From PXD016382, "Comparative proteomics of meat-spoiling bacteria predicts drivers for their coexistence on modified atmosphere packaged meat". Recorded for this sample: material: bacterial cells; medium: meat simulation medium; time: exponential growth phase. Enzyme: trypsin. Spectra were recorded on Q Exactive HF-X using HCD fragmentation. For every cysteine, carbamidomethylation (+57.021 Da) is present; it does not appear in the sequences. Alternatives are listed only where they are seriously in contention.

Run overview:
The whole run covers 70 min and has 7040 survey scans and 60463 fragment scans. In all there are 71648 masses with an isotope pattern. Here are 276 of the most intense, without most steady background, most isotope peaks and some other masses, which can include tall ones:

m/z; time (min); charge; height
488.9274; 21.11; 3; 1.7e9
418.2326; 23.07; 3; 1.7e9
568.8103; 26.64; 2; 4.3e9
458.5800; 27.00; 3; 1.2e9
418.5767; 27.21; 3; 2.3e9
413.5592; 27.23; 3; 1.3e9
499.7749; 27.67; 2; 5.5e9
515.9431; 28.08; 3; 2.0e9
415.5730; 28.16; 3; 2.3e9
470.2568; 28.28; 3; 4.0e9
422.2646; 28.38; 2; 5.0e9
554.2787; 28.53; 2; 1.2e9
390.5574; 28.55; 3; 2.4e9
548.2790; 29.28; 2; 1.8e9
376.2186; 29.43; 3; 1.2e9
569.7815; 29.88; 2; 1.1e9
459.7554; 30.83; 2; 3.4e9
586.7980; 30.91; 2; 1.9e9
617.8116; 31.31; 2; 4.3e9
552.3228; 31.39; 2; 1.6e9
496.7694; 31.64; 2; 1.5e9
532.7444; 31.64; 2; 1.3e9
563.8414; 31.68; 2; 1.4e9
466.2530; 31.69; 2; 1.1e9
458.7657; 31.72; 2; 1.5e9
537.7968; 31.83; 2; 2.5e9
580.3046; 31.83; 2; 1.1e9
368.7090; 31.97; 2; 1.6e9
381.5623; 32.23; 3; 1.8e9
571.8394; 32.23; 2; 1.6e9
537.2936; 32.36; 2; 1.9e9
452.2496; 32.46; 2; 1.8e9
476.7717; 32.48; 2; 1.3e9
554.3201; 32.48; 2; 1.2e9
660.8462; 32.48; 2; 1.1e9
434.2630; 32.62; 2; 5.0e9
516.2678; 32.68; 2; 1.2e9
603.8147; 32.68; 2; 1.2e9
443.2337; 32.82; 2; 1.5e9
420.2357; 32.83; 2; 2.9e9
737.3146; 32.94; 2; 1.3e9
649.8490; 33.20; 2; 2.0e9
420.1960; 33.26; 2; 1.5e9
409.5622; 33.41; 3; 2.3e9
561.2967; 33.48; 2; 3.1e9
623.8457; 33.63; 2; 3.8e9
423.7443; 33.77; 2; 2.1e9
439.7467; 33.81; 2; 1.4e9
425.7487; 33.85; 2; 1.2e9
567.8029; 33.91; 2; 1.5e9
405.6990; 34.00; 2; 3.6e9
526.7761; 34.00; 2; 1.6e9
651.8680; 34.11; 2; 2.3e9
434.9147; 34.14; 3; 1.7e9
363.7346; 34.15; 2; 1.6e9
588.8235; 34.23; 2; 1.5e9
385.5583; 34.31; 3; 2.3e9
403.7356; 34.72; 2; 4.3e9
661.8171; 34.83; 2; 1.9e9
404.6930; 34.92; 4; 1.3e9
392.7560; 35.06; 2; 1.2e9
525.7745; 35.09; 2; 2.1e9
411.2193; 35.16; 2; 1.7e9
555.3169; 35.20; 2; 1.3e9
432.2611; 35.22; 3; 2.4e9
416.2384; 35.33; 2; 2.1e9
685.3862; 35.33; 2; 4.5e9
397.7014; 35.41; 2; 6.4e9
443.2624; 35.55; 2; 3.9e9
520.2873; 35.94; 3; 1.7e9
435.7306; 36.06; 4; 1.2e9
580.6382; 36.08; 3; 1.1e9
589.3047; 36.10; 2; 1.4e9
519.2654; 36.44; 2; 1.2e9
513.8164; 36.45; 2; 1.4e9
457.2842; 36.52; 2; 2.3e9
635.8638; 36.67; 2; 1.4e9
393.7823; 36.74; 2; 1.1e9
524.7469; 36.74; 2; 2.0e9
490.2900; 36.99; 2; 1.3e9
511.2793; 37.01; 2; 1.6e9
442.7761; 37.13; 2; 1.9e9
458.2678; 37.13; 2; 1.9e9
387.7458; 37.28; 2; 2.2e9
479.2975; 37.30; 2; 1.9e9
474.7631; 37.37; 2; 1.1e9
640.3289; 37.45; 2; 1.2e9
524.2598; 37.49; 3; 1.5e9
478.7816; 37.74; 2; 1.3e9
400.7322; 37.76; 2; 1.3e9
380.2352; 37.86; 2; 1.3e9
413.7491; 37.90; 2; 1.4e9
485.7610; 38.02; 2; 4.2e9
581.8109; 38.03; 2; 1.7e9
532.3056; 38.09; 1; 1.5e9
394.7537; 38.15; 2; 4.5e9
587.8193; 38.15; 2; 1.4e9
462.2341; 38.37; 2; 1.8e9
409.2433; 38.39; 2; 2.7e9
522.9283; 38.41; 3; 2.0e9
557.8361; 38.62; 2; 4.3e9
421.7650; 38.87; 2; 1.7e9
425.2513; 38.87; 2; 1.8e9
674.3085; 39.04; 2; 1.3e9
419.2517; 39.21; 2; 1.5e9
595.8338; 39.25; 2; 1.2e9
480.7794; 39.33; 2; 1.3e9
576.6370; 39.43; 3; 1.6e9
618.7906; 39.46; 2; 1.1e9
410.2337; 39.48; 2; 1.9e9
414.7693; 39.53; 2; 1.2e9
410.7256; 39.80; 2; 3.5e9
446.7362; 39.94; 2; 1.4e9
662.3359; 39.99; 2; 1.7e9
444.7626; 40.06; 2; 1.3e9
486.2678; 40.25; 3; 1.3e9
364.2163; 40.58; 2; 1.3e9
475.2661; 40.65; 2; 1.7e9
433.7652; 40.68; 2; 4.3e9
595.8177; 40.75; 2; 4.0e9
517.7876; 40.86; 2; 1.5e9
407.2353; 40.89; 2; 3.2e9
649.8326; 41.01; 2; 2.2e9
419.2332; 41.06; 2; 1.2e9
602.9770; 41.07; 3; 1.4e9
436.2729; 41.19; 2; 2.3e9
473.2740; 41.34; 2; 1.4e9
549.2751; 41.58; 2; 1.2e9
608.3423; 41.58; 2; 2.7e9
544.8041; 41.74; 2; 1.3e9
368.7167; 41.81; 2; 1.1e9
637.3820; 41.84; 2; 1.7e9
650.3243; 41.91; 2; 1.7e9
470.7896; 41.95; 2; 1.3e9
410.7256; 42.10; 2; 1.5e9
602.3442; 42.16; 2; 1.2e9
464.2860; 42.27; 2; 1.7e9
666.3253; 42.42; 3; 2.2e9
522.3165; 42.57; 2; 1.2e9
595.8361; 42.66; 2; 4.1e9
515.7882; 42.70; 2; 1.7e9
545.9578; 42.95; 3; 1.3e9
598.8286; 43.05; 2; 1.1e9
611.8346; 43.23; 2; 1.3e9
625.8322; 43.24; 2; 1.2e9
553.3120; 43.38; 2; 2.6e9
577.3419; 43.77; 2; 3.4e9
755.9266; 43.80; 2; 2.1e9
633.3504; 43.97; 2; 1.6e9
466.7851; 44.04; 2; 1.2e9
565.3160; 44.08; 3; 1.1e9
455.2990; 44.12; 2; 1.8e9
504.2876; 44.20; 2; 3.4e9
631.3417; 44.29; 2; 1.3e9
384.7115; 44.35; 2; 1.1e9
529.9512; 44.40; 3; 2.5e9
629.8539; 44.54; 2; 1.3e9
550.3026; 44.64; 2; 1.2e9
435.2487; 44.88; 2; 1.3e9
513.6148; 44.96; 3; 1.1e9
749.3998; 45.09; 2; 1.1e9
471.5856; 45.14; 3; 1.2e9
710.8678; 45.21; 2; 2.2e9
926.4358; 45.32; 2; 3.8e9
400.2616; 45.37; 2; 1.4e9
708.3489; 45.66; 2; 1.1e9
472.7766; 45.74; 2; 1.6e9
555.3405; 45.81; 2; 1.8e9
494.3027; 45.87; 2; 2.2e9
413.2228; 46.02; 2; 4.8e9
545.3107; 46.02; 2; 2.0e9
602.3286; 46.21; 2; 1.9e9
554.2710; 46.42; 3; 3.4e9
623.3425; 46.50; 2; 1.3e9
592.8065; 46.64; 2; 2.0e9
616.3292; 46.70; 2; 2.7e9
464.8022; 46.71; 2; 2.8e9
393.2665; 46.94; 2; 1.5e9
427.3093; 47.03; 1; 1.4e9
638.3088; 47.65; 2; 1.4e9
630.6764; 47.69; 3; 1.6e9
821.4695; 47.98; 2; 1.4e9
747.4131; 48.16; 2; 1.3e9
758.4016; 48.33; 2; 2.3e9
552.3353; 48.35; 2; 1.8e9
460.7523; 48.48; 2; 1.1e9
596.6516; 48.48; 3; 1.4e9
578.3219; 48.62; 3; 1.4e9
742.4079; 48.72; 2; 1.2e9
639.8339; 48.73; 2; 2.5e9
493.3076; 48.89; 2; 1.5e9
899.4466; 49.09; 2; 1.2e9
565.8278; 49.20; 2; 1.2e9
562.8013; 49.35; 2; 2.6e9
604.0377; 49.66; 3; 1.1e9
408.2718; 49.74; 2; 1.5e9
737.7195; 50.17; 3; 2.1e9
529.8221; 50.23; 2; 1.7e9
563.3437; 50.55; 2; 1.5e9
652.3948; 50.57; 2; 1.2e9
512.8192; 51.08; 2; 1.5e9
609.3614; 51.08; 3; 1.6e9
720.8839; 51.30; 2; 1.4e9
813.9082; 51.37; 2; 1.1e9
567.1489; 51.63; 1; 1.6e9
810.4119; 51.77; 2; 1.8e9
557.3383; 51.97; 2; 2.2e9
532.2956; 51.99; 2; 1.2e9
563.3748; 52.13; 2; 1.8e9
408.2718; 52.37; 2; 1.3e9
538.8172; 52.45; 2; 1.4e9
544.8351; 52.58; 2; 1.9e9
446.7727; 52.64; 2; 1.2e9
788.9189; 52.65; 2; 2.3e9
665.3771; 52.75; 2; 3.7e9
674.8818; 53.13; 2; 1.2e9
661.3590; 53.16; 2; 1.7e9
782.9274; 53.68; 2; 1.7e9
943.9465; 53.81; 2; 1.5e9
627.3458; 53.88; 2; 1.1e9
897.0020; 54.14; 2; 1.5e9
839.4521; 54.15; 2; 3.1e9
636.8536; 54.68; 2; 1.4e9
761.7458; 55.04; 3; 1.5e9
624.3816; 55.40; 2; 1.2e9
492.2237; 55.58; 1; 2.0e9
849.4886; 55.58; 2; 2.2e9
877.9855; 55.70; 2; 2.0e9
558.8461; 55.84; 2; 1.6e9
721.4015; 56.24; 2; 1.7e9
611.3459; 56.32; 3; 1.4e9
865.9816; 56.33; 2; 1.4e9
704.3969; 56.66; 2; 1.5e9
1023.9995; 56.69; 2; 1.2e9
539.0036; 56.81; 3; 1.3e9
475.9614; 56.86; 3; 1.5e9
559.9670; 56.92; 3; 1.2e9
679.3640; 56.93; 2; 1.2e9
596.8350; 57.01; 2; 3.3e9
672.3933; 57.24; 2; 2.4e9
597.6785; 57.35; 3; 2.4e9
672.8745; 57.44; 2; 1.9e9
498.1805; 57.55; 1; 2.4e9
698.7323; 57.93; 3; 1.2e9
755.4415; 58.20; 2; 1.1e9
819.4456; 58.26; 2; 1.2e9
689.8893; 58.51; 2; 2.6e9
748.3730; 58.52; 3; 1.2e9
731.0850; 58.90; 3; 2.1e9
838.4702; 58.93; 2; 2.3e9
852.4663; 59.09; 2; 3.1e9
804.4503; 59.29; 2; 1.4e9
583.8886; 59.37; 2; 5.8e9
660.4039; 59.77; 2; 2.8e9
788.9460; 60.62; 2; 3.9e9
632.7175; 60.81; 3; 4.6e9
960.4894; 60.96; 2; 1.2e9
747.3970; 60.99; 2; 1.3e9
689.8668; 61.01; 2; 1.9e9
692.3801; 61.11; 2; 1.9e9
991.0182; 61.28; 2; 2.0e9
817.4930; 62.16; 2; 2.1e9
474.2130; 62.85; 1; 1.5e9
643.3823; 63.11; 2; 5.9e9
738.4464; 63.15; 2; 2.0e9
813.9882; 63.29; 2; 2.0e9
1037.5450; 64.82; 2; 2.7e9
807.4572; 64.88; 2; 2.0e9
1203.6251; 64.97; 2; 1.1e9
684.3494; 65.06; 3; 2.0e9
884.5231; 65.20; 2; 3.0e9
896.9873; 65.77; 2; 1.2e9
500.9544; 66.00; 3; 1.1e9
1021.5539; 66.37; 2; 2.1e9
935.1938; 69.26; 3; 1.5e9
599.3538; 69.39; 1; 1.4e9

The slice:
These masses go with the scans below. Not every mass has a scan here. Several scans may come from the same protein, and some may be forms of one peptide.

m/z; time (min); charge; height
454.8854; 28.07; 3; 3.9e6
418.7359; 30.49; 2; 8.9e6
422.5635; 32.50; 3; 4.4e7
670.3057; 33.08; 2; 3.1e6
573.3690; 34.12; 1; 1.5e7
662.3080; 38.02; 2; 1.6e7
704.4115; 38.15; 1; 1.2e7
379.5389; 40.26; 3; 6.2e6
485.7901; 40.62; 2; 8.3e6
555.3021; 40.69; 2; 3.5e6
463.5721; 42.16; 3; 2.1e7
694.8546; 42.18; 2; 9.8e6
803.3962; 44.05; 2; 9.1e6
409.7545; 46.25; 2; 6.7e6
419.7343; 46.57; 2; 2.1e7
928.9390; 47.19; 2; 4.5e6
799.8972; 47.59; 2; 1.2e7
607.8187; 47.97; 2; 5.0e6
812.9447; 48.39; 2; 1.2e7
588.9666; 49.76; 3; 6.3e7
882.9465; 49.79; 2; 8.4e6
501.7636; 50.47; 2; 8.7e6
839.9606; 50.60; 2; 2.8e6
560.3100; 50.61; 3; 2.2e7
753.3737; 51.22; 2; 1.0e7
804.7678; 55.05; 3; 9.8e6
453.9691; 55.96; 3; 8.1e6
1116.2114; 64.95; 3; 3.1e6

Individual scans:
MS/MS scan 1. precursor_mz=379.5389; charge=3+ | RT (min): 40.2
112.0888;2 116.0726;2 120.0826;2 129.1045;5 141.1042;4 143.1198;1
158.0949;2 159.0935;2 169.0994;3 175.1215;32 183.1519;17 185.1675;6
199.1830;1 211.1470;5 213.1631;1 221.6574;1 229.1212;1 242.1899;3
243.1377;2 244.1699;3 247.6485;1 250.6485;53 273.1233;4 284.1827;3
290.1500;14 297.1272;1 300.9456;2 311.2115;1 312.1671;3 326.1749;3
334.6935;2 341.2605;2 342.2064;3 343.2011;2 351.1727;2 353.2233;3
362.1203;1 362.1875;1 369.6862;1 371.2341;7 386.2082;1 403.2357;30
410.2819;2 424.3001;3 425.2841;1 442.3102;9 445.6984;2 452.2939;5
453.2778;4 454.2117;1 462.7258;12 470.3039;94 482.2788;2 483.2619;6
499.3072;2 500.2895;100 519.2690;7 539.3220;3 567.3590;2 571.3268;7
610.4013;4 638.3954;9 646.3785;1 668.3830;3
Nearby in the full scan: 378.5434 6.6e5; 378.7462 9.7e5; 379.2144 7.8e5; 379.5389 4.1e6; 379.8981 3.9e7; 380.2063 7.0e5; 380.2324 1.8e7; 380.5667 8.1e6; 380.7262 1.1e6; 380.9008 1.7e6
Interpretation: VLWDEYRR (90%)
Annotated peaks: 112.0888: imm. R-NH3, 158.0949: y1-NH3, 159.0935: imm. W, 175.1215: y1, 185.1675: a2, 213.1631: b2, 247.6485: y3 2+, 312.1671: y4 2+, 369.6862: y5 2+, 454.2117: y6-NH3 2+, 462.7258: y6 2+, 519.2690: y7 2+
Likely interfering peptide: KLEVPAPIDR [z=3] - 242.1899: b2, 290.1500: y2, 371.2341: b3, 403.2357: y3, 470.3039: b4, 500.2895: y4, 567.3590: b5, 571.3268: y5, 638.3954: b6, 668.3830: y6

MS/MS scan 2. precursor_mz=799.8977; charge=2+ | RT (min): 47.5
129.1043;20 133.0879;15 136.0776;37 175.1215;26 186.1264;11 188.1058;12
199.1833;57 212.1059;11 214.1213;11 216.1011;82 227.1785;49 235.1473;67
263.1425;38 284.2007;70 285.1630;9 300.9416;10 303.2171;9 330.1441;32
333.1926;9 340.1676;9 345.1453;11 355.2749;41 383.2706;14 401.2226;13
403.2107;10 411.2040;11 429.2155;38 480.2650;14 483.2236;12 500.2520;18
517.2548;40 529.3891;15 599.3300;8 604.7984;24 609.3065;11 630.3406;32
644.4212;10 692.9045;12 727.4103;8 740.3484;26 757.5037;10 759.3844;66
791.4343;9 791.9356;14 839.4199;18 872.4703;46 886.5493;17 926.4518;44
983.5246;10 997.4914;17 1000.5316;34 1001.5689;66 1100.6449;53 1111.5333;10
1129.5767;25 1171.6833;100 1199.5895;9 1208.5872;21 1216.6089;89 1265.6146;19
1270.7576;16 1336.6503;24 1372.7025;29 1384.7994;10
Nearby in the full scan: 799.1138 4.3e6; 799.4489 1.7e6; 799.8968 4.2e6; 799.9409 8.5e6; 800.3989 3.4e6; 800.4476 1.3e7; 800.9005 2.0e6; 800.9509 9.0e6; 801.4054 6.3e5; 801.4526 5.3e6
Interpretation: YVAGPNASVMEFGTR (99%)
Annotated peaks: 136.0776: imm. Y, 175.1215: y1, 235.1473: a2, 263.1425: b2, 333.1926: y3, 340.1676: internal-AGPN, 411.2040: y7-H2O 2+, 480.2650: y4, 604.7984: y11 2+, 609.3065: y5, 740.3484: y6, 839.4199: y7, 926.4518: y8, 997.4914: y9, 1111.5333: y10, 1208.5872: y11, 1265.6146: y12, 1336.6503: y13
Likely interfering peptide: LLGVSEQIEINNNR [z=2] - 227.1785: b2, 284.2007: b3, 383.2706: b4, 403.2107: y3, 517.2548: y4, 630.3406: y5, 727.4103: b7, 759.3844: y6, 872.4703: y7, 1000.5316: y8, 1129.5767: y9, 1216.6089: y10, 1372.7025: y12

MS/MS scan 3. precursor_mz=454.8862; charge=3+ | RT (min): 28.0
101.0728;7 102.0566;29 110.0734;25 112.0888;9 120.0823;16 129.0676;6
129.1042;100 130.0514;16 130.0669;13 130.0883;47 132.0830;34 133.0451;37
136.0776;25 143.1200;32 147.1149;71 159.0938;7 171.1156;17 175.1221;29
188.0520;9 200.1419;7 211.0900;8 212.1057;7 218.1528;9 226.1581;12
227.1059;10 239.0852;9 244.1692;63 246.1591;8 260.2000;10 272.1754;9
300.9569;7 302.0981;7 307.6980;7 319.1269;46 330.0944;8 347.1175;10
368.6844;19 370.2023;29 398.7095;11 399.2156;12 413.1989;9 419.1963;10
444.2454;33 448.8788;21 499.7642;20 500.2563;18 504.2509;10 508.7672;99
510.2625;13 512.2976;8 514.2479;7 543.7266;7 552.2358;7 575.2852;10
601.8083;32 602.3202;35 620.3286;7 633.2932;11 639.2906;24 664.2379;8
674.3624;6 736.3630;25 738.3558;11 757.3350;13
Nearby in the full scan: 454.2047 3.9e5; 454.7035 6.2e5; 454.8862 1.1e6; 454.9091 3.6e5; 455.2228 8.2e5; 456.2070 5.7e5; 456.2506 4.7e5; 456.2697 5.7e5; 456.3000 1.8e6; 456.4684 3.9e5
Interpretation: CWENRNENIK (95%)
Annotated peaks: 102.0566: imm. E, 112.0888: imm. R-NH3, 129.1042: y1-H2O, 130.0883: y1-NH3, 133.0451: a1, 147.1149: y1, 159.0938: imm. W, 260.2000: y2, 319.1269: a2, 444.2454: y7 2+, 448.8788: precursor-H2O 3+, 499.7642: y8-H2O 2+, 500.2563: y8-NH3 2+, 508.7672: y8 2+, 514.2479: internal-ENRN, 601.8083: y9 2+

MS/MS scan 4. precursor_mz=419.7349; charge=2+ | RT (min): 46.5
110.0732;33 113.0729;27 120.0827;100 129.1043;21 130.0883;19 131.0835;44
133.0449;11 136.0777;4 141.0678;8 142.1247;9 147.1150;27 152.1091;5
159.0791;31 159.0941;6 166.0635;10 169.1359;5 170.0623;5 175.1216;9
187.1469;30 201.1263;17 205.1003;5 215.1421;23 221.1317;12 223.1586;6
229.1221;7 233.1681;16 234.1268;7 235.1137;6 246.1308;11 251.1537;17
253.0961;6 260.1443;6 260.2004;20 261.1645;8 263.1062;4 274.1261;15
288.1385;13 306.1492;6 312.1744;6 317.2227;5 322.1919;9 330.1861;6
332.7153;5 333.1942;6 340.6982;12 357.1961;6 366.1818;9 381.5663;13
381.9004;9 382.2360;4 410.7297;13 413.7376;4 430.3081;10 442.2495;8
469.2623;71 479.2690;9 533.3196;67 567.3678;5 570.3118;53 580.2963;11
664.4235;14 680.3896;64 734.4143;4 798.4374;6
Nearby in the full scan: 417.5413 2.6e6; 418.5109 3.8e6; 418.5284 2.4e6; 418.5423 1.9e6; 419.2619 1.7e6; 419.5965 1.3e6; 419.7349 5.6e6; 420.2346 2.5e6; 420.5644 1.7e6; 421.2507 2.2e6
Interpretation: GTFLCLK (80%)
Annotated peaks: 120.0827: imm. F, 129.1043: y1-H2O, 130.0883: y1-NH3, 131.0835: a2, 133.0449: imm. C(cam), 141.0678: b2-H2O, 147.1150: y1, 159.0791: b2, 233.1681: internal-FL-CO, 246.1308: internal-LC-CO, 260.2004: y2, 261.1645: internal-FL, 274.1261: internal-LC, 288.1385: b3-H2O, 306.1492: b3, 340.6982: y5 2+, 410.7297: precursor-H2O 2+, 533.3196: y4, 680.3896: y5

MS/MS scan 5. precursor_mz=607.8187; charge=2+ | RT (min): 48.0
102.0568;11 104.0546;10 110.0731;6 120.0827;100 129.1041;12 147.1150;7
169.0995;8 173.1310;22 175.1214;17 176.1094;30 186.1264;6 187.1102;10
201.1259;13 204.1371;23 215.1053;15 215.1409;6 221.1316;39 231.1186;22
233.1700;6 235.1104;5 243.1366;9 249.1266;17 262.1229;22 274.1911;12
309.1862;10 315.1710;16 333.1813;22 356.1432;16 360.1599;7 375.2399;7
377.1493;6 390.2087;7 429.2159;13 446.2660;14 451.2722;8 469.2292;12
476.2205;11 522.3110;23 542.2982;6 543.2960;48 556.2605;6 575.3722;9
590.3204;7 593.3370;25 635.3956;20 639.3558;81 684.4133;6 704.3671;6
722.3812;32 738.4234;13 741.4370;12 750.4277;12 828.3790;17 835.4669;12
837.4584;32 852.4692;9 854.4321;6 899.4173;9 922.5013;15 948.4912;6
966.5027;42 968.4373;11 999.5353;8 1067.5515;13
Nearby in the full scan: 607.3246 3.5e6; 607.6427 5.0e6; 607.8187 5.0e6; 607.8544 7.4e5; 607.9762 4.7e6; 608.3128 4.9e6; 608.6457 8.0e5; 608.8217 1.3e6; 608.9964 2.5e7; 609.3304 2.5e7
Interpretation: FTESDIAYLR (90%)
Annotated peaks: 102.0568: imm. E, 120.0827: imm. F, 175.1214: y1, 221.1316: a2, 231.1186: b2-H2O, 249.1266: b2, 360.1599: b3-H2O, 451.2722: y3, 522.3110: y4, 635.3956: y5, 750.4277: y6, 837.4584: y7, 948.4912: y8-H2O, 966.5027: y8, 1067.5515: y9
Likely interfering peptide: MSHISTGGGASLEFIEGK [z=3] - 147.1150: y1, 204.1371: y2, 333.1813: y3, 356.1432: b3, 446.2660: y4, 469.2292: b4, 556.2605: b5, 593.3370: y5, 722.3812: y6, 828.3790: b9, 835.4669: y7, 899.4173: b10, 922.5013: y8

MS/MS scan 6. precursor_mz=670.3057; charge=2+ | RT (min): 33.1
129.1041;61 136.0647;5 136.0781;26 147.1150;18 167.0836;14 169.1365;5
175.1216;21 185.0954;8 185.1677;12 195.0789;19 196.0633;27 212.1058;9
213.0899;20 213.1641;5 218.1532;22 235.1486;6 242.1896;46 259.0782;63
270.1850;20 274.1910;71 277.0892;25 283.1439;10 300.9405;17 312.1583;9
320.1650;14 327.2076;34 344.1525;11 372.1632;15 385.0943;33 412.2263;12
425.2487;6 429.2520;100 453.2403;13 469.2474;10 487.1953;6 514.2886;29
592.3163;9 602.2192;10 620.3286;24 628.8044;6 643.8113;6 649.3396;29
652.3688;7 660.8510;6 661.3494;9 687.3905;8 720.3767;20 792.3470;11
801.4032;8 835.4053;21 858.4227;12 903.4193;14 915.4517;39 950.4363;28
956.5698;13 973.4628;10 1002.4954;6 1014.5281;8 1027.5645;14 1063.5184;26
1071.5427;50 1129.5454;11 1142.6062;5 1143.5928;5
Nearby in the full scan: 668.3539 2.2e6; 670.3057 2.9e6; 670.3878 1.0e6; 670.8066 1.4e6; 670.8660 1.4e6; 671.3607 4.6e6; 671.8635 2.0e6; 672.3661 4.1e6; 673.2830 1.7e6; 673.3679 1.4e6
Interpretation: EM[Oxidation]LDDAGYPNAK (99%)
Annotated peaks: 129.1041: y1-H2O, 136.0781: imm. Y, 147.1150: y1, 213.0899: b2-CH4SO, 218.1532: y2, 259.0782: b2-H2O, 277.0892: b2, 283.1439: internal-PNA, 344.1525: internal-LDD, 372.1632: b3-H2O, 412.2263: y4-NH3, 429.2520: y4, 487.1953: b4-H2O, 592.3163: y5, 602.2192: b5-H2O, 649.3396: y6, 720.3767: y7, 835.4053: y8, 950.4363: y9, 1063.5184: y10

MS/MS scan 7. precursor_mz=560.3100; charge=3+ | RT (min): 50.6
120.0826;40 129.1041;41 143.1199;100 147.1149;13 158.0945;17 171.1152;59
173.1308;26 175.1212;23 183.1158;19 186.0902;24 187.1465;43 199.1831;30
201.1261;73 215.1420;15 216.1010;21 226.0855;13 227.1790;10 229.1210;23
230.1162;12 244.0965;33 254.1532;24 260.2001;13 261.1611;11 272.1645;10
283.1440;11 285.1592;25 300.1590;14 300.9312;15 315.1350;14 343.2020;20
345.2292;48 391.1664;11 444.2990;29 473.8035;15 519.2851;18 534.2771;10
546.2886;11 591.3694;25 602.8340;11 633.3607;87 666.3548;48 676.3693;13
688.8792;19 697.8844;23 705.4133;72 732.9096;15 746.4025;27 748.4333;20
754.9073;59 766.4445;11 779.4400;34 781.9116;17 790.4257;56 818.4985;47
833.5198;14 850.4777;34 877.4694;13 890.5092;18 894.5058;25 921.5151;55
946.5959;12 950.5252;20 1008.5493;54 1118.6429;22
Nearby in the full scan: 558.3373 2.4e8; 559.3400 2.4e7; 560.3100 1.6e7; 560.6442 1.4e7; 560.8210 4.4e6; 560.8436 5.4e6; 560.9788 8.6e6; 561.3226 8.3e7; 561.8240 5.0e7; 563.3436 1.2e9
Interpretation: VANEFGDKINFVGIR (99%)
Annotated peaks: 120.0826: imm. F, 143.1199: a2, 158.0945: y1-NH3, 171.1152: b2, 175.1212: y1, 186.0902: internal-AN, 216.1010: internal-NE-CO, 226.0855: internal-NE-H2O, 244.0965: internal-NE, 285.1592: b3, 315.1350: internal-ANE, 345.2292: y3, 391.1664: internal-NEF, 444.2990: y4, 473.8035: y8 2+, 591.3694: y5, 633.3607: y11 2+, 688.8792: y12-H2O 2+, 697.8844: y12 2+, 705.4133: y6, 754.9073: y13 2+, 781.9116: y14-NH3 2+, 790.4257: y14 2+, 818.4985: y7, 946.5959: y8, 1118.6429: y10

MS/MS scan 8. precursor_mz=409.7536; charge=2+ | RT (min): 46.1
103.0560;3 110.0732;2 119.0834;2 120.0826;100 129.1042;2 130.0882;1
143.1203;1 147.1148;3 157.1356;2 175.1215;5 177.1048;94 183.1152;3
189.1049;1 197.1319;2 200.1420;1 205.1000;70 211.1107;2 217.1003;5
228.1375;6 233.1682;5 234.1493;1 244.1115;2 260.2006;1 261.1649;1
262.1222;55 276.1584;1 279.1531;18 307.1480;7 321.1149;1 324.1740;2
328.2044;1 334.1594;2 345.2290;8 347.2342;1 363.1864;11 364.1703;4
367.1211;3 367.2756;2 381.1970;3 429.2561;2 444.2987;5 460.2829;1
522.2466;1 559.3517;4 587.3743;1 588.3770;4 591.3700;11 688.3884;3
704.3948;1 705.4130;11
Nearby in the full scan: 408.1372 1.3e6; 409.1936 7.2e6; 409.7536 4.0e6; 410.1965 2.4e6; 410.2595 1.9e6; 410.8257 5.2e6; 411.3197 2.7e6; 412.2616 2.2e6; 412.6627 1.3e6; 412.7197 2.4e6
Compared with scan 7, this peptide measures about 860.42 Da lighter. Shared peaks include that scan's y1, y3, y4, y5 and y6.
Interpretation: INFVGIR (99%)
Annotated peaks: 120.0826: imm. F, 175.1215: y1, 200.1420: a2, 211.1107: b2-NH3, 228.1375: b2, 328.2044: y3-NH3, 345.2290: y3, 444.2987: y4, 591.3700: y5, 688.3884: y6-NH3, 705.4130: y6

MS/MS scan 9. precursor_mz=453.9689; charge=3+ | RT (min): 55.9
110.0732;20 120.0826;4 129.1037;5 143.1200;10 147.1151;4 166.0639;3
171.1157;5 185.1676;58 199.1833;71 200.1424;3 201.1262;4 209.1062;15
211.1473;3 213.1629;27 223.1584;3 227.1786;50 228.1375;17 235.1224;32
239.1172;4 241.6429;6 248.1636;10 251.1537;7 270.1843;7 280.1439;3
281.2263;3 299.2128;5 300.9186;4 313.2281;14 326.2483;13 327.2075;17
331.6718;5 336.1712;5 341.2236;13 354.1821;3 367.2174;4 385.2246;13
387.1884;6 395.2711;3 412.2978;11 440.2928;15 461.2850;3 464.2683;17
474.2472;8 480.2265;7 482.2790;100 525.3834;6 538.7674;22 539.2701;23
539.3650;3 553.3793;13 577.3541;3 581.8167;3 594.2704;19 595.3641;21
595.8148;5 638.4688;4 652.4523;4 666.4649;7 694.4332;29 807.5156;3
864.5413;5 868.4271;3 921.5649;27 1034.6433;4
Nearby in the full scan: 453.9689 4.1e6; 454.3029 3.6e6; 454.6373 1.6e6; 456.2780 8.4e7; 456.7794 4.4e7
Interpretation: LLVLGGIVIPHTK (99%)
Annotated peaks: 110.0732: imm. H, 129.1037: y1-H2O, 143.1200: internal-LG-CO, 147.1151: y1, 171.1157: internal-LG, 185.1676: internal-LV-CO, 199.1833: a2, 211.1473: internal-IP, 213.1629: internal-LV, 227.1786: b2, 228.1375: internal-LGG, 235.1224: internal-PH, 239.1172: internal-HT, 241.6429: y4 2+, 248.1636: y2, 270.1843: internal-VLG, 326.2483: b3, 327.2075: internal-VLGG, 336.1712: internal-PHT, 341.2236: internal-LGGI, 367.2174: y3-H2O, 385.2246: y3, 461.2850: y9 2+, 464.2683: y4-H2O, 482.2790: y4, 525.3834: a6, 553.3793: b6, 577.3541: y5-H2O, 595.3641: y5, 638.4688: a7, 666.4649: b7, 694.4332: y6, 807.5156: y7, 864.5413: y8, 921.5649: y9, 1034.6433: y10

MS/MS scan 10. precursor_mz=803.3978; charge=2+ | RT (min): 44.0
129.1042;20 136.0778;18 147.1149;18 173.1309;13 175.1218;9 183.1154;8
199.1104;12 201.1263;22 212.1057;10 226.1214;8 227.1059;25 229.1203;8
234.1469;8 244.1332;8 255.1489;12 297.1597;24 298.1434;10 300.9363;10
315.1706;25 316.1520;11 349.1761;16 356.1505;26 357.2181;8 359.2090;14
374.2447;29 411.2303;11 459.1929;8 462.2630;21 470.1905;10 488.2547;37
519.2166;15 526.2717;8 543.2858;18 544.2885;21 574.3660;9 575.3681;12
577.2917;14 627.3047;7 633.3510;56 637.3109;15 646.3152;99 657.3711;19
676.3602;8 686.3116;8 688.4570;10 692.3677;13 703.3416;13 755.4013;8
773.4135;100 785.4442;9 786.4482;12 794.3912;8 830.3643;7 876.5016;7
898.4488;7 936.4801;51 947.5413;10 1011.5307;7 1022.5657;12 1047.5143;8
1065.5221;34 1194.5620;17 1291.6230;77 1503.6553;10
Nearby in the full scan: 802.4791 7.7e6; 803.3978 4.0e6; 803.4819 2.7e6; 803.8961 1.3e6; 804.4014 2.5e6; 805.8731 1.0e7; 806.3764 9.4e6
Interpretation: ISNPEEYPVDLSDK (99%)
Annotated peaks: 129.1042: y1-H2O, 136.0778: imm. Y, 147.1149: y1, 173.1309: a2, 183.1154: b2-H2O, 199.1104: internal-PE-CO, 201.1263: b2, 212.1057: internal-NP, 227.1059: internal-PE, 229.1203: internal-DL, 244.1332: y2-H2O, 297.1597: b3-H2O, 298.1434: b3-NH3, 315.1706: b3, 316.1520: internal-DLS, 349.1761: y3, 356.1505: internal-PEE, 462.2630: y4, 519.2166: internal-PEEY, 577.2917: y5, 627.3047: internal-PVDLSD, 637.3109: y11-H2O 2+, 646.3152: y11 2+, 676.3602: y6, 703.3416: y12 2+, 755.4013: y7-H2O, 773.4135: y7, 794.3912: precursor-H2O 2+, 936.4801: y8, 1047.5143: y9-H2O, 1065.5221: y9, 1194.5620: y10, 1291.6230: y11

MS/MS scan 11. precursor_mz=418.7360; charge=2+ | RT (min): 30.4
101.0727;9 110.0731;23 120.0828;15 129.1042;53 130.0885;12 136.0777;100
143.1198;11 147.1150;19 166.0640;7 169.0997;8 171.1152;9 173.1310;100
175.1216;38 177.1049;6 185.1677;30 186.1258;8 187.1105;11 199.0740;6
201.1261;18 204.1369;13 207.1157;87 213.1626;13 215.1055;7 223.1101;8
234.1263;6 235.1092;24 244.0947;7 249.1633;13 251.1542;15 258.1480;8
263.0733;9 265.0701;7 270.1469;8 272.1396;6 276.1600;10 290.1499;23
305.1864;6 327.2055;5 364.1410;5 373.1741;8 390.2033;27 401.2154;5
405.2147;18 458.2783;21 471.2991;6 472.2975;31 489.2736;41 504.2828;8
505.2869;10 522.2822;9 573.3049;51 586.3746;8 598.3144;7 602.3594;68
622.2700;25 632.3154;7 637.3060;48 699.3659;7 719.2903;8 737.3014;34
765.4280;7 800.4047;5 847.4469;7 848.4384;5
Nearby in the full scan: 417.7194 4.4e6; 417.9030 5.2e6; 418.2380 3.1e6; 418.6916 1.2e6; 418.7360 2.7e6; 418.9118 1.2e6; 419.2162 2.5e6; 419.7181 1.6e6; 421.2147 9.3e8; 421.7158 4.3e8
Interpretation: AYIVNEK (99%)
Annotated peaks: 129.1042: y1-H2O, 130.0885: y1-NH3, 136.0777: imm. Y, 147.1150: y1, 207.1157: a2, 235.1092: b2, 258.1480: y2-H2O, 276.1600: y2, 327.2055: internal-IVN, 373.1741: y3-NH3, 390.2033: y3, 489.2736: y4, 602.3594: y5, 765.4280: y6

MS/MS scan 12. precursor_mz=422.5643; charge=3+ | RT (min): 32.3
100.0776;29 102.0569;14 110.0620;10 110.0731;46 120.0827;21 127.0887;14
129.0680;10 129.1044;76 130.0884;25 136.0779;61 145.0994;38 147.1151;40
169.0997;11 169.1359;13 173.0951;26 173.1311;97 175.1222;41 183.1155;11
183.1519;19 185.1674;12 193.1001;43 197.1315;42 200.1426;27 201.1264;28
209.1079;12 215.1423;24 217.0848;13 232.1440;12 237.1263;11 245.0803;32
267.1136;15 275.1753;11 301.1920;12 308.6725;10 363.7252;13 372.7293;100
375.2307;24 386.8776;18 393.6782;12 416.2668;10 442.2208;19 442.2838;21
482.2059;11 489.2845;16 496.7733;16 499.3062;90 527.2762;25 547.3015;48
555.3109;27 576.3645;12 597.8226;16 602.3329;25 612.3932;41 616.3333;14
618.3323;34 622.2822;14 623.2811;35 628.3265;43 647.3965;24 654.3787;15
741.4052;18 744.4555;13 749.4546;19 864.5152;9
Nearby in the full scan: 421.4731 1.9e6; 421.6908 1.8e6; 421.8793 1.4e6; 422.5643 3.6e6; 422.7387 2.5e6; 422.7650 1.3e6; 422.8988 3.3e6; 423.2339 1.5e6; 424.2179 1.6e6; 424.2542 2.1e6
Interpretation: ATTNEHLGPIGR (99%)
Annotated peaks: 102.0569: imm. E, 110.0731: imm. H, 145.0994: a2, 173.0951: b2, 175.1222: y1, 232.1440: y2, 375.2307: y7 2+, 442.2838: y4, 482.2059: internal-TNEH, 496.7733: y9 2+, 499.3062: y5, 547.3015: y10 2+, 597.8226: y11 2+, 612.3932: y6, 749.4546: y7

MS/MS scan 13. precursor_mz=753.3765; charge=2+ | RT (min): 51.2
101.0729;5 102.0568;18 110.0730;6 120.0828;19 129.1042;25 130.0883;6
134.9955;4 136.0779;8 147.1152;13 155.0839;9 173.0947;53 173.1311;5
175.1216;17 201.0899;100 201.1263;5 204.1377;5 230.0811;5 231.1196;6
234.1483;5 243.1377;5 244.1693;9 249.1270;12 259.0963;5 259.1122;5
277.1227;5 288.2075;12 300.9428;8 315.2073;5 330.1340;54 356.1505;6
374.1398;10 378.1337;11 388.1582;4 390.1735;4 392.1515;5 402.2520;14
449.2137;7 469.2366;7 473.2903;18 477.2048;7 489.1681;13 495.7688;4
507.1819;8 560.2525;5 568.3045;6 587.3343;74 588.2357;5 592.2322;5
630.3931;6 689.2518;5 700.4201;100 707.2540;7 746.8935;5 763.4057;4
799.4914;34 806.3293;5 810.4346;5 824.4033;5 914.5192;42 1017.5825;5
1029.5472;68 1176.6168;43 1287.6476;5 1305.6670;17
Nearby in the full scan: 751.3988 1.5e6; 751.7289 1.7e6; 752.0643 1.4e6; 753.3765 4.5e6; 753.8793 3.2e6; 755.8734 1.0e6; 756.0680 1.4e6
Interpretation: AEEFDDVINANLR (99%)
Annotated peaks: 102.0568: imm. E, 120.0828: imm. F, 173.0947: a2, 175.1216: y1, 201.0899: b2, 249.1270: internal-EF-CO, 259.0963: internal-EE, 259.1122: internal-EF-H2O, 277.1227: internal-EF, 288.2075: y2, 330.1340: b3, 374.1398: internal-EFD-H2O, 378.1337: internal-FDD, 392.1515: internal-EFD, 402.2520: y3, 473.2903: y4, 477.2048: b4, 507.1819: internal-EFDD, 587.3343: y5, 592.2322: b5, 689.2518: b6-H2O, 700.4201: y6, 799.4914: y7, 806.3293: b7, 914.5192: y8, 1029.5472: y9, 1176.6168: y10, 1287.6476: y11-H2O, 1305.6670: y11

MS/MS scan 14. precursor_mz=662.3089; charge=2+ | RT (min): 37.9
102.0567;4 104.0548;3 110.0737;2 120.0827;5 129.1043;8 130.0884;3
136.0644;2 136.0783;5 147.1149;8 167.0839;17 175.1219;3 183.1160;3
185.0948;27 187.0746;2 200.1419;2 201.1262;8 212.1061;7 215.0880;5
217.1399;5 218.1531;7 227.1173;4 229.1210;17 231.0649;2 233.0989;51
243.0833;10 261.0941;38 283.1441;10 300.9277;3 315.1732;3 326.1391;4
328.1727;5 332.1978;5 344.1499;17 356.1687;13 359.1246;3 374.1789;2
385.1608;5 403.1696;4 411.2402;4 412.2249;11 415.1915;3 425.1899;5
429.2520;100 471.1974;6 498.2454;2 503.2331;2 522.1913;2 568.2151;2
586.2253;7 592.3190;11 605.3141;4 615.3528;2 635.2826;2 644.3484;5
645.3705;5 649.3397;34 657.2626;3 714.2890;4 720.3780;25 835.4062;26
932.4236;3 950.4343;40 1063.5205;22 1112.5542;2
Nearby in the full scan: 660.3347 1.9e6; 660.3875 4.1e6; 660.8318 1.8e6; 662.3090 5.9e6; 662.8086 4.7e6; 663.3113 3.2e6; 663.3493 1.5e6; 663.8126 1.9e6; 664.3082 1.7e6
Compared with scan 6, this peptide measures about 15.99 Da lighter. Shared peaks include scan 6's y2, y4, y5, y6, y7, y8, y9 and y10. Moved by the same mass: scan 6's b2 to 261.0941.
Interpretation: EMLDDAGYPNAK (99%)
Annotated peaks: 102.0567: a1, 104.0548: imm. M, 129.1043: y1-H2O, 130.0884: y1-NH3, 136.0783: imm. Y, 147.1149: y1, 187.0746: internal-DA, 200.1419: y2-H2O, 201.1262: y2-NH3, 212.1061: internal-PN, 218.1531: y2, 229.1210: internal-LD, 231.0649: internal-DD, 233.0989: a2, 243.0833: b2-H2O, 261.0941: b2, 283.1441: internal-PNA, 315.1732: y3-NH3, 332.1978: y3, 344.1499: internal-LDD, 356.1687: b3-H2O, 359.1246: internal-DDAG, 374.1789: b3, 411.2402: y4-H2O, 412.2249: y4-NH3, 415.1915: internal-LDDA, 429.2520: y4, 471.1974: b4-H2O, 586.2253: b5-H2O, 592.3190: y5, 649.3397: y6, 657.2626: b6-H2O, 714.2890: b7-H2O, 720.3780: y7, 835.4062: y8, 932.4236: y9-H2O, 950.4343: y9, 1063.5205: y10

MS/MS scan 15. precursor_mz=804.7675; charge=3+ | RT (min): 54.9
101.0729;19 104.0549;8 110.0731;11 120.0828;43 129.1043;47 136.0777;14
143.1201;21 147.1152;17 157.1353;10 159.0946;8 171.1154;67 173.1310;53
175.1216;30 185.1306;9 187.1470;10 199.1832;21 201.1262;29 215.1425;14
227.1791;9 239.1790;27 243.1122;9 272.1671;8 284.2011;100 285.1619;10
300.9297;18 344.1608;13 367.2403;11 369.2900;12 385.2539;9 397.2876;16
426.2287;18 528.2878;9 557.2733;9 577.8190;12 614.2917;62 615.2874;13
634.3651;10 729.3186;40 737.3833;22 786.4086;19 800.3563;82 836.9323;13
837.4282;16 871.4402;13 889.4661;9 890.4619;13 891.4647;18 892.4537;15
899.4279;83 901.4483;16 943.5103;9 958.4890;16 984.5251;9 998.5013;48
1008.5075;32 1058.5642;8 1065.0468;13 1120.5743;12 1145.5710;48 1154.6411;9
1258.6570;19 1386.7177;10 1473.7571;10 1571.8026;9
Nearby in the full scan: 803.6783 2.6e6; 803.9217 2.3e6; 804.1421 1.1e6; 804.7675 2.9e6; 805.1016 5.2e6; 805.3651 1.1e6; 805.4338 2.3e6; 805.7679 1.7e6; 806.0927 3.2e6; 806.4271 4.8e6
Interpretation: VAIITNQTGQQLFVVADGMGGHR (99%)
Annotated peaks: 101.0729: imm. Q, 104.0549: imm. M, 110.0731: imm. H, 120.0828: imm. F, 143.1201: a2, 157.1353: internal-AI-CO, 171.1154: b2, 175.1216: y1, 185.1306: internal-AI, 187.1470: internal-IT-CO, 199.1832: internal-II-CO, 215.1425: internal-IT, 227.1791: internal-II, 243.1122: internal-NQ, 284.2011: b3, 344.1608: internal-TNQ, 369.2900: a4, 397.2876: b4, 426.2287: y4, 557.2733: y5, 614.2917: y6, 729.3186: y7, 786.4086: y15 2+, 800.3563: y8, 836.9323: y16 2+, 837.4282: y16 2+ M+1, 892.4537: y17-NH3 2+, 899.4279: y9, 998.5013: y10, 1008.5075: y19 2+, 1065.0468: y20 2+, 1145.5710: y11, 1154.6411: b11, 1258.6570: y12, 1386.7177: y13, 1571.8026: y15

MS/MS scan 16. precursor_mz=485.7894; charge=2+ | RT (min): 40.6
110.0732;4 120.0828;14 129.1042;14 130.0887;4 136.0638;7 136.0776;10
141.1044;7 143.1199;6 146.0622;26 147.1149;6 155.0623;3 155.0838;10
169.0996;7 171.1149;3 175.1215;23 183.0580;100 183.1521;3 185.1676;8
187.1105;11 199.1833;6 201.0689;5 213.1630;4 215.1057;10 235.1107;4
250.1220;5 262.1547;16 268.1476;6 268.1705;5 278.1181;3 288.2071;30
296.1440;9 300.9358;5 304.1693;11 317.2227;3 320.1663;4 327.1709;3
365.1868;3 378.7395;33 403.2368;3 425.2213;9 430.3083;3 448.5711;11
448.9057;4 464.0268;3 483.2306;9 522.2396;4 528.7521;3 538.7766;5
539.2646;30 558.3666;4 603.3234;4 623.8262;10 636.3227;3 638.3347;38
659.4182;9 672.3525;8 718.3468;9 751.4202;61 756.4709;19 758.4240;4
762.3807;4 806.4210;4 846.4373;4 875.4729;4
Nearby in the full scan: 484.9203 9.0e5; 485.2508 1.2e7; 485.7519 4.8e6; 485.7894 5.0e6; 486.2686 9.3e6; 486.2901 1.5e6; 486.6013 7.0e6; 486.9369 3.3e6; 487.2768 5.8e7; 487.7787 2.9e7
Interpretation: VDPTQIGIK (90%)
Annotated peaks: 129.1042: y1-H2O, 130.0887: y1-NH3, 147.1149: y1, 187.1105: a2, 215.1057: b2, 317.2227: y3, 378.7395: y7 2+, 430.3083: y4, 558.3666: y5, 659.4182: y6, 756.4709: y7
Likely interfering peptide: LPGITEKDAEDIR [z=3] - 175.1215: y1, 268.1705: b3, 288.2071: y2, 403.2368: y3, 718.3468: y6, 846.4373: y7

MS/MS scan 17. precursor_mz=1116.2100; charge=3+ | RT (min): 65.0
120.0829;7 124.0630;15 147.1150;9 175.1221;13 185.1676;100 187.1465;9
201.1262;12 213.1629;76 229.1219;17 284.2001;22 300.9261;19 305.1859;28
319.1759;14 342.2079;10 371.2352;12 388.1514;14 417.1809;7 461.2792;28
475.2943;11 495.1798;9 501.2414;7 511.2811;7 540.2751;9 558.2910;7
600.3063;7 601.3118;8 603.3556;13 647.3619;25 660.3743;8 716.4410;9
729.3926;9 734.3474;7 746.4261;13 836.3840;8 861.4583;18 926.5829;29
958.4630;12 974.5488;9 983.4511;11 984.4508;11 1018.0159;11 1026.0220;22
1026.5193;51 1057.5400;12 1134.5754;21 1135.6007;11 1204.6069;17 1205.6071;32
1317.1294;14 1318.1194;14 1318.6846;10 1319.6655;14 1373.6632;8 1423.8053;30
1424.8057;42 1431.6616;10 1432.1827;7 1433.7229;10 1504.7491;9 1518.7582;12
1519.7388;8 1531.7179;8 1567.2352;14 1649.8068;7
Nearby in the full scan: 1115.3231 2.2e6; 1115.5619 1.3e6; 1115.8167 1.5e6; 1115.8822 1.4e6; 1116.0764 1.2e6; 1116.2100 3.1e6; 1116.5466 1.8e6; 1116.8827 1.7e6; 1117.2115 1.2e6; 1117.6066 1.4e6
Interpretation: IVASNDLDENMIMHLMAQNACIDVWGVGTK at M+1 (99%)
Annotated peaks: 147.1150: y1, 185.1676: a2, 201.1262: internal-DL-CO, 213.1629: b2, 229.1219: internal-DL, 284.2001: b3, 305.1859: y3, 371.2352: b4, 388.1514: internal-ASND, 461.2792: y5, 600.3063: b6, 601.3118: b6 M+1, 647.3619: y6, 746.4261: y7, 861.4583: y8, 974.5488: y9, 1134.5754: y10, 1205.6071: y11, 1317.1294: y23 2+, 1319.6655: y12, 1373.6632: y24 2+, 1518.7582: y14, 1531.7179: y27 2+, 1567.2352: y28 2+, 1649.8068: y15

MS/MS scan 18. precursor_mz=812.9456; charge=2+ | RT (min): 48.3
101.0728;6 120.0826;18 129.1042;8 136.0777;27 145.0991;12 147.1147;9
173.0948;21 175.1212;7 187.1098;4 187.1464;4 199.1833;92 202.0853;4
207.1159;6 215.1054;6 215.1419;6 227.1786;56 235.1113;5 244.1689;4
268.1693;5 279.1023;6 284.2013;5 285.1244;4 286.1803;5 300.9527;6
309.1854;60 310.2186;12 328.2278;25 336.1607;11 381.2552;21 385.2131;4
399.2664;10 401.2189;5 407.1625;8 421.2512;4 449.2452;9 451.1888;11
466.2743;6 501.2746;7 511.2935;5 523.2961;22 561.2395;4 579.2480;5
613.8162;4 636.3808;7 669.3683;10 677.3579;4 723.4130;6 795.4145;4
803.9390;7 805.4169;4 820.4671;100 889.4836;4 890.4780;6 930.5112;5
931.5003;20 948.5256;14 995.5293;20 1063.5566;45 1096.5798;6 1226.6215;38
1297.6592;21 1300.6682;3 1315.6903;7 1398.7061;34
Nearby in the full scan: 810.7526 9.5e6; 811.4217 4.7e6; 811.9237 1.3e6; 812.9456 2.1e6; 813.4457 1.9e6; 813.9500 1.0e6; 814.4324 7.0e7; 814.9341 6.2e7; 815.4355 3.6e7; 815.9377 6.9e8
Interpretation: LITAYDQPSLGGVYK (99%)
Annotated peaks: 101.0728: imm. Q, 129.1042: y1-H2O, 136.0777: imm. Y, 145.0991: internal-TA-CO, 147.1147: y1, 173.0948: internal-TA, 187.1464: internal-IT-CO, 199.1833: a2, 207.1159: internal-AY-CO, 215.1419: internal-IT, 227.1786: b2, 235.1113: internal-AY, 268.1693: internal-ITA-H2O, 279.1023: internal-YD, 286.1803: internal-ITA, 310.2186: b3-H2O, 328.2278: b3, 336.1607: internal-TAY, 381.2552: b4-H2O, 399.2664: b4, 407.1625: internal-YDQ, 449.2452: y4-NH3, 451.1888: internal-TAYD, 466.2743: y4, 511.2935: internal-PSLGGV, 523.2961: y5, 613.8162: y11 2+, 636.3808: y6, 677.3579: b6, 723.4130: y7, 803.9390: precursor-H2O 2+, 805.4169: b7, 820.4671: y8, 930.5112: y9-H2O, 931.5003: y9-NH3, 948.5256: y9, 1063.5566: y10, 1226.6215: y11, 1297.6592: y12, 1398.7061: y13

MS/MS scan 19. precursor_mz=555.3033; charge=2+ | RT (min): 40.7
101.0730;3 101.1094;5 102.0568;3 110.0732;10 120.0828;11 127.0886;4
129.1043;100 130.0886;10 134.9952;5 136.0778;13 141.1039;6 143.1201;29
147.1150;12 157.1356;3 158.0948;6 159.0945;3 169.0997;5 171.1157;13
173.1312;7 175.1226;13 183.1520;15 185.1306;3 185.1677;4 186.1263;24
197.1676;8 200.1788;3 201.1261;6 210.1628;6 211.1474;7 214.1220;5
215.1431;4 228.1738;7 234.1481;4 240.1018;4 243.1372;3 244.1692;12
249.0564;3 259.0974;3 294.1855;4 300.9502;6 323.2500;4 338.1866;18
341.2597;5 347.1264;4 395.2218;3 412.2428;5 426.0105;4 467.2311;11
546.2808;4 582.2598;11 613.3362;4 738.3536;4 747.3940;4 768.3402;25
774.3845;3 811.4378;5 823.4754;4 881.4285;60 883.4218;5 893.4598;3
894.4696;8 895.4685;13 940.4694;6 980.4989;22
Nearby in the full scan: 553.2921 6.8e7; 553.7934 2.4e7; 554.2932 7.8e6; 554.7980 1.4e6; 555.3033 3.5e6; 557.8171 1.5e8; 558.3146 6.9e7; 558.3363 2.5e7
Interpretation: KVLWDEYR at M+1 (99%)
Annotated peaks: 101.1094: a1, 102.0568: imm. E, 136.0778: imm. Y, 158.0948: y1-NH3, 159.0945: imm. W, 175.1226: y1, 200.1788: a2, 210.1628: b2-H2O, 211.1474: b2-NH3, 228.1738: b2, 323.2500: b3-H2O, 338.1866: y2, 341.2597: b3, 467.2311: y3, 582.2598: y4, 768.3402: y5, 881.4285: y6, 980.4989: y7

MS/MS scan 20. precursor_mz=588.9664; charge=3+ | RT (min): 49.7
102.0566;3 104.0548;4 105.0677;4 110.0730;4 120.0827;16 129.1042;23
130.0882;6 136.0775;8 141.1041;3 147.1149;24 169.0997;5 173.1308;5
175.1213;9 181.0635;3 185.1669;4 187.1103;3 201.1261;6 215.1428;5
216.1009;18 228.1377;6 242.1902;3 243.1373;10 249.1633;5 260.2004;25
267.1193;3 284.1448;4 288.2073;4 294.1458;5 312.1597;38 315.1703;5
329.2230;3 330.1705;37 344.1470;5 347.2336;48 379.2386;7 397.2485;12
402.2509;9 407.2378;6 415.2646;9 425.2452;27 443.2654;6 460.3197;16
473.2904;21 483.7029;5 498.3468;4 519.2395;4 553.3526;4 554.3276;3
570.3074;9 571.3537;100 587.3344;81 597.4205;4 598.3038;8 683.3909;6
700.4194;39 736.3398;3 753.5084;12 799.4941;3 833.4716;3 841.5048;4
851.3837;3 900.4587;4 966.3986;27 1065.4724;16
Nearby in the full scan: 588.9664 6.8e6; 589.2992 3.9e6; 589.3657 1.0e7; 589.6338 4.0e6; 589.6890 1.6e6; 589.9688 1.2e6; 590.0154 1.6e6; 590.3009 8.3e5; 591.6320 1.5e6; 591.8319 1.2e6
Relative to scan 13, this peptide measures about 259.14 Da heavier. The peaks in common include that scan's y1, y2, y3, y4, y5, y6 and y7. Moved by the same mass: scan 13's b4 to 736.3398 (b6 here), b7 to 1065.4724 (b9 here).
Interpretation: MKAEEFDDVINANLR (99%)
Annotated peaks: 102.0566: imm. E, 104.0548: imm. M, 120.0827: imm. F, 175.1213: y1, 288.2073: y2, 402.2509: y3, 473.2904: y4, 483.7029: b8 2+, 570.3074: y5-NH3, 587.3344: y5, 683.3909: y6-NH3, 700.4194: y6, 736.3398: b6, 799.4941: y7, 966.3986: b8, 1065.4724: b9

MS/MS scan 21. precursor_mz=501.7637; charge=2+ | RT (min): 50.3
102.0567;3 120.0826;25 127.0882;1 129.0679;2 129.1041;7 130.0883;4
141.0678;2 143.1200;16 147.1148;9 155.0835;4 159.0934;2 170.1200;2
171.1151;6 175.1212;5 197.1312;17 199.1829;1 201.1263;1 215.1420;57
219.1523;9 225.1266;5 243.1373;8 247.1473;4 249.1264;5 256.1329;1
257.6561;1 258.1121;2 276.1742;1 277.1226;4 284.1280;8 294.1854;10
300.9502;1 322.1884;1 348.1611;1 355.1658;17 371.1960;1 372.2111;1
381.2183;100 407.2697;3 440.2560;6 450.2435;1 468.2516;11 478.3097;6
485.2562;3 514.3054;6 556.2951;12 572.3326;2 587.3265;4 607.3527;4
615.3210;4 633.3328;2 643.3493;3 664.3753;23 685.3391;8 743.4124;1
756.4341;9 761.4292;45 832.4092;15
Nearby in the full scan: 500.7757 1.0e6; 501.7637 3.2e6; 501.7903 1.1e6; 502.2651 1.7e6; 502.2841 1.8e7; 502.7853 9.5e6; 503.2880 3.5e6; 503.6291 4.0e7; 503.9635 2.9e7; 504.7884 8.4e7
Interpretation: AVFEAYFR (99%)
Annotated peaks: 102.0567: imm. E, 120.0826: imm. F, 143.1200: a2, 171.1151: b2, 175.1212: y1, 322.1884: y2, 485.2562: y3, 556.2951: y4, 685.3391: y5, 832.4092: y6
Likely interfering peptide: ELPGEAIFK [z=2] - 147.1148: y1, 243.1373: b2, 294.1854: y2, 407.2697: y3, 478.3097: y4, 607.3527: y5, 664.3753: y6, 761.4292: y7

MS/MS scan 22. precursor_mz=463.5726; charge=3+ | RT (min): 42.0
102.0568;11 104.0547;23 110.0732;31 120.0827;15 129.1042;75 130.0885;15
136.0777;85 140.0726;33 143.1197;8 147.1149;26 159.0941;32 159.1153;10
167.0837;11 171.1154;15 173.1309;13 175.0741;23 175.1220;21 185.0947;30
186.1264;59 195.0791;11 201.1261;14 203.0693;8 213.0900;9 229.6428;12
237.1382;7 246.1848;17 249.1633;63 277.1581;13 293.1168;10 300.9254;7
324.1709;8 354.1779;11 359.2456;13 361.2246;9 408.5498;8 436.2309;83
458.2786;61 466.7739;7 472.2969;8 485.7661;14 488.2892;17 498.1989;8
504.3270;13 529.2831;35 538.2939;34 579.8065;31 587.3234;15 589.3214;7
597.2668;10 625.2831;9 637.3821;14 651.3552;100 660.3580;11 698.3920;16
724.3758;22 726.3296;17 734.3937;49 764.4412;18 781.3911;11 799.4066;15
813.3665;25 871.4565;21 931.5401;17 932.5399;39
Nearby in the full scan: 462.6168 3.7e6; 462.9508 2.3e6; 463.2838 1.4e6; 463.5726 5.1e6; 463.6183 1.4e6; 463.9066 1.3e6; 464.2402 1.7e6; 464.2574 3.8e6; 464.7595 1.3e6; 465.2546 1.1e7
Interpretation: ETTSVHFDRPSL (99%)
Annotated peaks: 102.0568: a1, 110.0732: imm. H, 120.0827: imm. F, 201.1261: y2-H2O, 213.0900: b2-H2O, 324.1709: internal-SVH, 436.2309: y7 2+, 472.2969: y4, 485.7661: y8 2+, 529.2831: y9 2+, 579.8065: y10 2+, 587.3234: y5, 734.3937: y6, 871.4565: y7

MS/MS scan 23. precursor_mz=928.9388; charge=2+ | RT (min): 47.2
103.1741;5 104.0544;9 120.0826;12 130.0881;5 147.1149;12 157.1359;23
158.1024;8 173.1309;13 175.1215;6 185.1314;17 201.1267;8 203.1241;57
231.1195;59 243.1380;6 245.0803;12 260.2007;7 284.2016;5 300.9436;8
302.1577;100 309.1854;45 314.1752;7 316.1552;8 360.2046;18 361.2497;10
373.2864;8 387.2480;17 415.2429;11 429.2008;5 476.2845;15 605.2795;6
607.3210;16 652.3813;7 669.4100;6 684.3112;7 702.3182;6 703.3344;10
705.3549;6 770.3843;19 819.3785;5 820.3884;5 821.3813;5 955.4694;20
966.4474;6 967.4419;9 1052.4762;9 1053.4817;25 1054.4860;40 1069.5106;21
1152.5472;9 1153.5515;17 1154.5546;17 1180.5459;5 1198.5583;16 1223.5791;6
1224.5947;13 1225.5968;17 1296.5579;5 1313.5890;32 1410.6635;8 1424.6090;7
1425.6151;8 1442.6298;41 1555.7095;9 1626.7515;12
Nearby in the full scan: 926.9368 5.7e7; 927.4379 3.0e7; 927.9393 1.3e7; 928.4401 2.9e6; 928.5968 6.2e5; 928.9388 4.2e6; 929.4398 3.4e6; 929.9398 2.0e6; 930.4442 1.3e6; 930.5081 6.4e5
Interpretation: MVAIEDENGQYMDTIK (99%)
Annotated peaks: 104.0544: imm. M, 130.0881: y1-NH3, 147.1149: y1, 157.1359: internal-AI-CO, 185.1314: internal-AI, 203.1241: a2, 231.1195: b2, 243.1380: internal-IE, 245.0803: internal-ED, 260.2007: y2, 284.2016: internal-VAI, 302.1577: b3, 314.1752: internal-AIE, 361.2497: y3, 387.2480: a4, 415.2429: b4, 429.2008: internal-AIED, 607.3210: y5, 770.3843: y6, 955.4694: y8, 1069.5106: y9, 1180.5459: y10-H2O, 1198.5583: y10, 1296.5579: y11-NH3, 1313.5890: y11, 1424.6090: y12-H2O, 1425.6151: y12-NH3, 1442.6298: y12, 1555.7095: y13, 1626.7515: y14

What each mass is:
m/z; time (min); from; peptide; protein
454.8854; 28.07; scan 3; CWENRNENIK; Nicotinate phosphoribosyltransferase (A0A1D2LI65)
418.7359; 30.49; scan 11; AYIVNEK; prpC
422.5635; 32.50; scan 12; ATTNEHLGPIGR; ispF
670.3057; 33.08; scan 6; EM[Oxidation]LDDAGYPNAK; Nicotinate phosphoribosyltransferase (A0A1D2LI65)
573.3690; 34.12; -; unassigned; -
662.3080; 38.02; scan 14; EMLDDAGYPNAK; Nicotinate phosphoribosyltransferase (A0A1D2LI65)
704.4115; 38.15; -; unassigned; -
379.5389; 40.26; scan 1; VLWDEYRR; Nicotinate phosphoribosyltransferase (A0A1D2LI65)
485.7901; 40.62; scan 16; VDPTQIGIK; ispF
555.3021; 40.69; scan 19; KVLWDEYR at M+1; Nicotinate phosphoribosyltransferase (A0A1D2LI65)
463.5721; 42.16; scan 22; ETTSVHFDRPSL; Nicotinate phosphoribosyltransferase (A0A1D2LI65)
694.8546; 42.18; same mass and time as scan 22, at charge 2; ETTSVHFDRPSL; Nicotinate phosphoribosyltransferase (A0A1D2LI65)
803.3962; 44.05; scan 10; ISNPEEYPVDLSDK; Nicotinate phosphoribosyltransferase (A0A1D2LI65)
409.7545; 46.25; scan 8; INFVGIR; Nicotinate phosphoribosyltransferase (A0A1D2LI65)
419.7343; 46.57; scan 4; GTFLCLK (uncertain); fabG, if the peptide is right
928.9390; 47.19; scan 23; MVAIEDENGQYMDTIK; Nicotinate phosphoribosyltransferase (A0A1D2LI65)
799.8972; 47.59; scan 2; YVAGPNASVMEFGTR; Nicotinate phosphoribosyltransferase (A0A1D2LI65)
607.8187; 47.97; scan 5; FTESDIAYLR; Nicotinate phosphoribosyltransferase (A0A1D2LI65)
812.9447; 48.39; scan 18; LITAYDQPSLGGVYK; Nicotinate phosphoribosyltransferase (A0A1D2LI65)
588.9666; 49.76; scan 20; MKAEEFDDVINANLR; fabG
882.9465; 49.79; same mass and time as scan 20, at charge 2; MKAEEFDDVINANLR; fabG
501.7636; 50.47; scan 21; AVFEAYFR; Nicotinate phosphoribosyltransferase (A0A1D2LI65)
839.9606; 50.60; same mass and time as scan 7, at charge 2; VANEFGDKINFVGIR; Nicotinate phosphoribosyltransferase (A0A1D2LI65)
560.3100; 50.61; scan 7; VANEFGDKINFVGIR; Nicotinate phosphoribosyltransferase (A0A1D2LI65)
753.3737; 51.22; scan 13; AEEFDDVINANLR; fabG
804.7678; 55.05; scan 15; VAIITNQTGQQLFVVADGMGGHR; prpC
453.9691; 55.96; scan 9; LLVLGGIVIPHTK; ispF
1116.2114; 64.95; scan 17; IVASNDLDENMIMHLMAQNACIDVWGVGTK at M+1; Nicotinate phosphoribosyltransferase (A0A1D2LI65)

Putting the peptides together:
- Scans 1, 2, 3, 5, 6, 7, 8, 10, 14, 17, 18, 19, 21, 22 and 23: 14 peptides of Nicotinate phosphoribosyltransferase (CNY62_01005, A0A1D2LI65). These scans cover residues 35-42, 68-77, 150-164, 249-263, 278-350, 446-478 and 486-497 of its 497 residues.
- Scans 9, 12 and 16: 3 peptides of 2-C-methyl-D-erythritol 2,4-cyclodiphosphate synthase (ispF, A0A1D2JVB8). These scans cover residues 19-31 and 124-144 of its 158 residues.
- Scans 11 and 15: 2 peptides of Serine/threonine phosphatase stp (prpC, A0A1D2L429). These scans cover residues 20-42 and 124-130 of its 250 residues.
- Scans 13 and 20: 2 peptides of 3-oxoacyl-[acyl-carrier-protein] reductase (fabG, A0A1D2K7E9). These scans cover residues 103-117 of its 248 residues. Scan 4 may belong here too.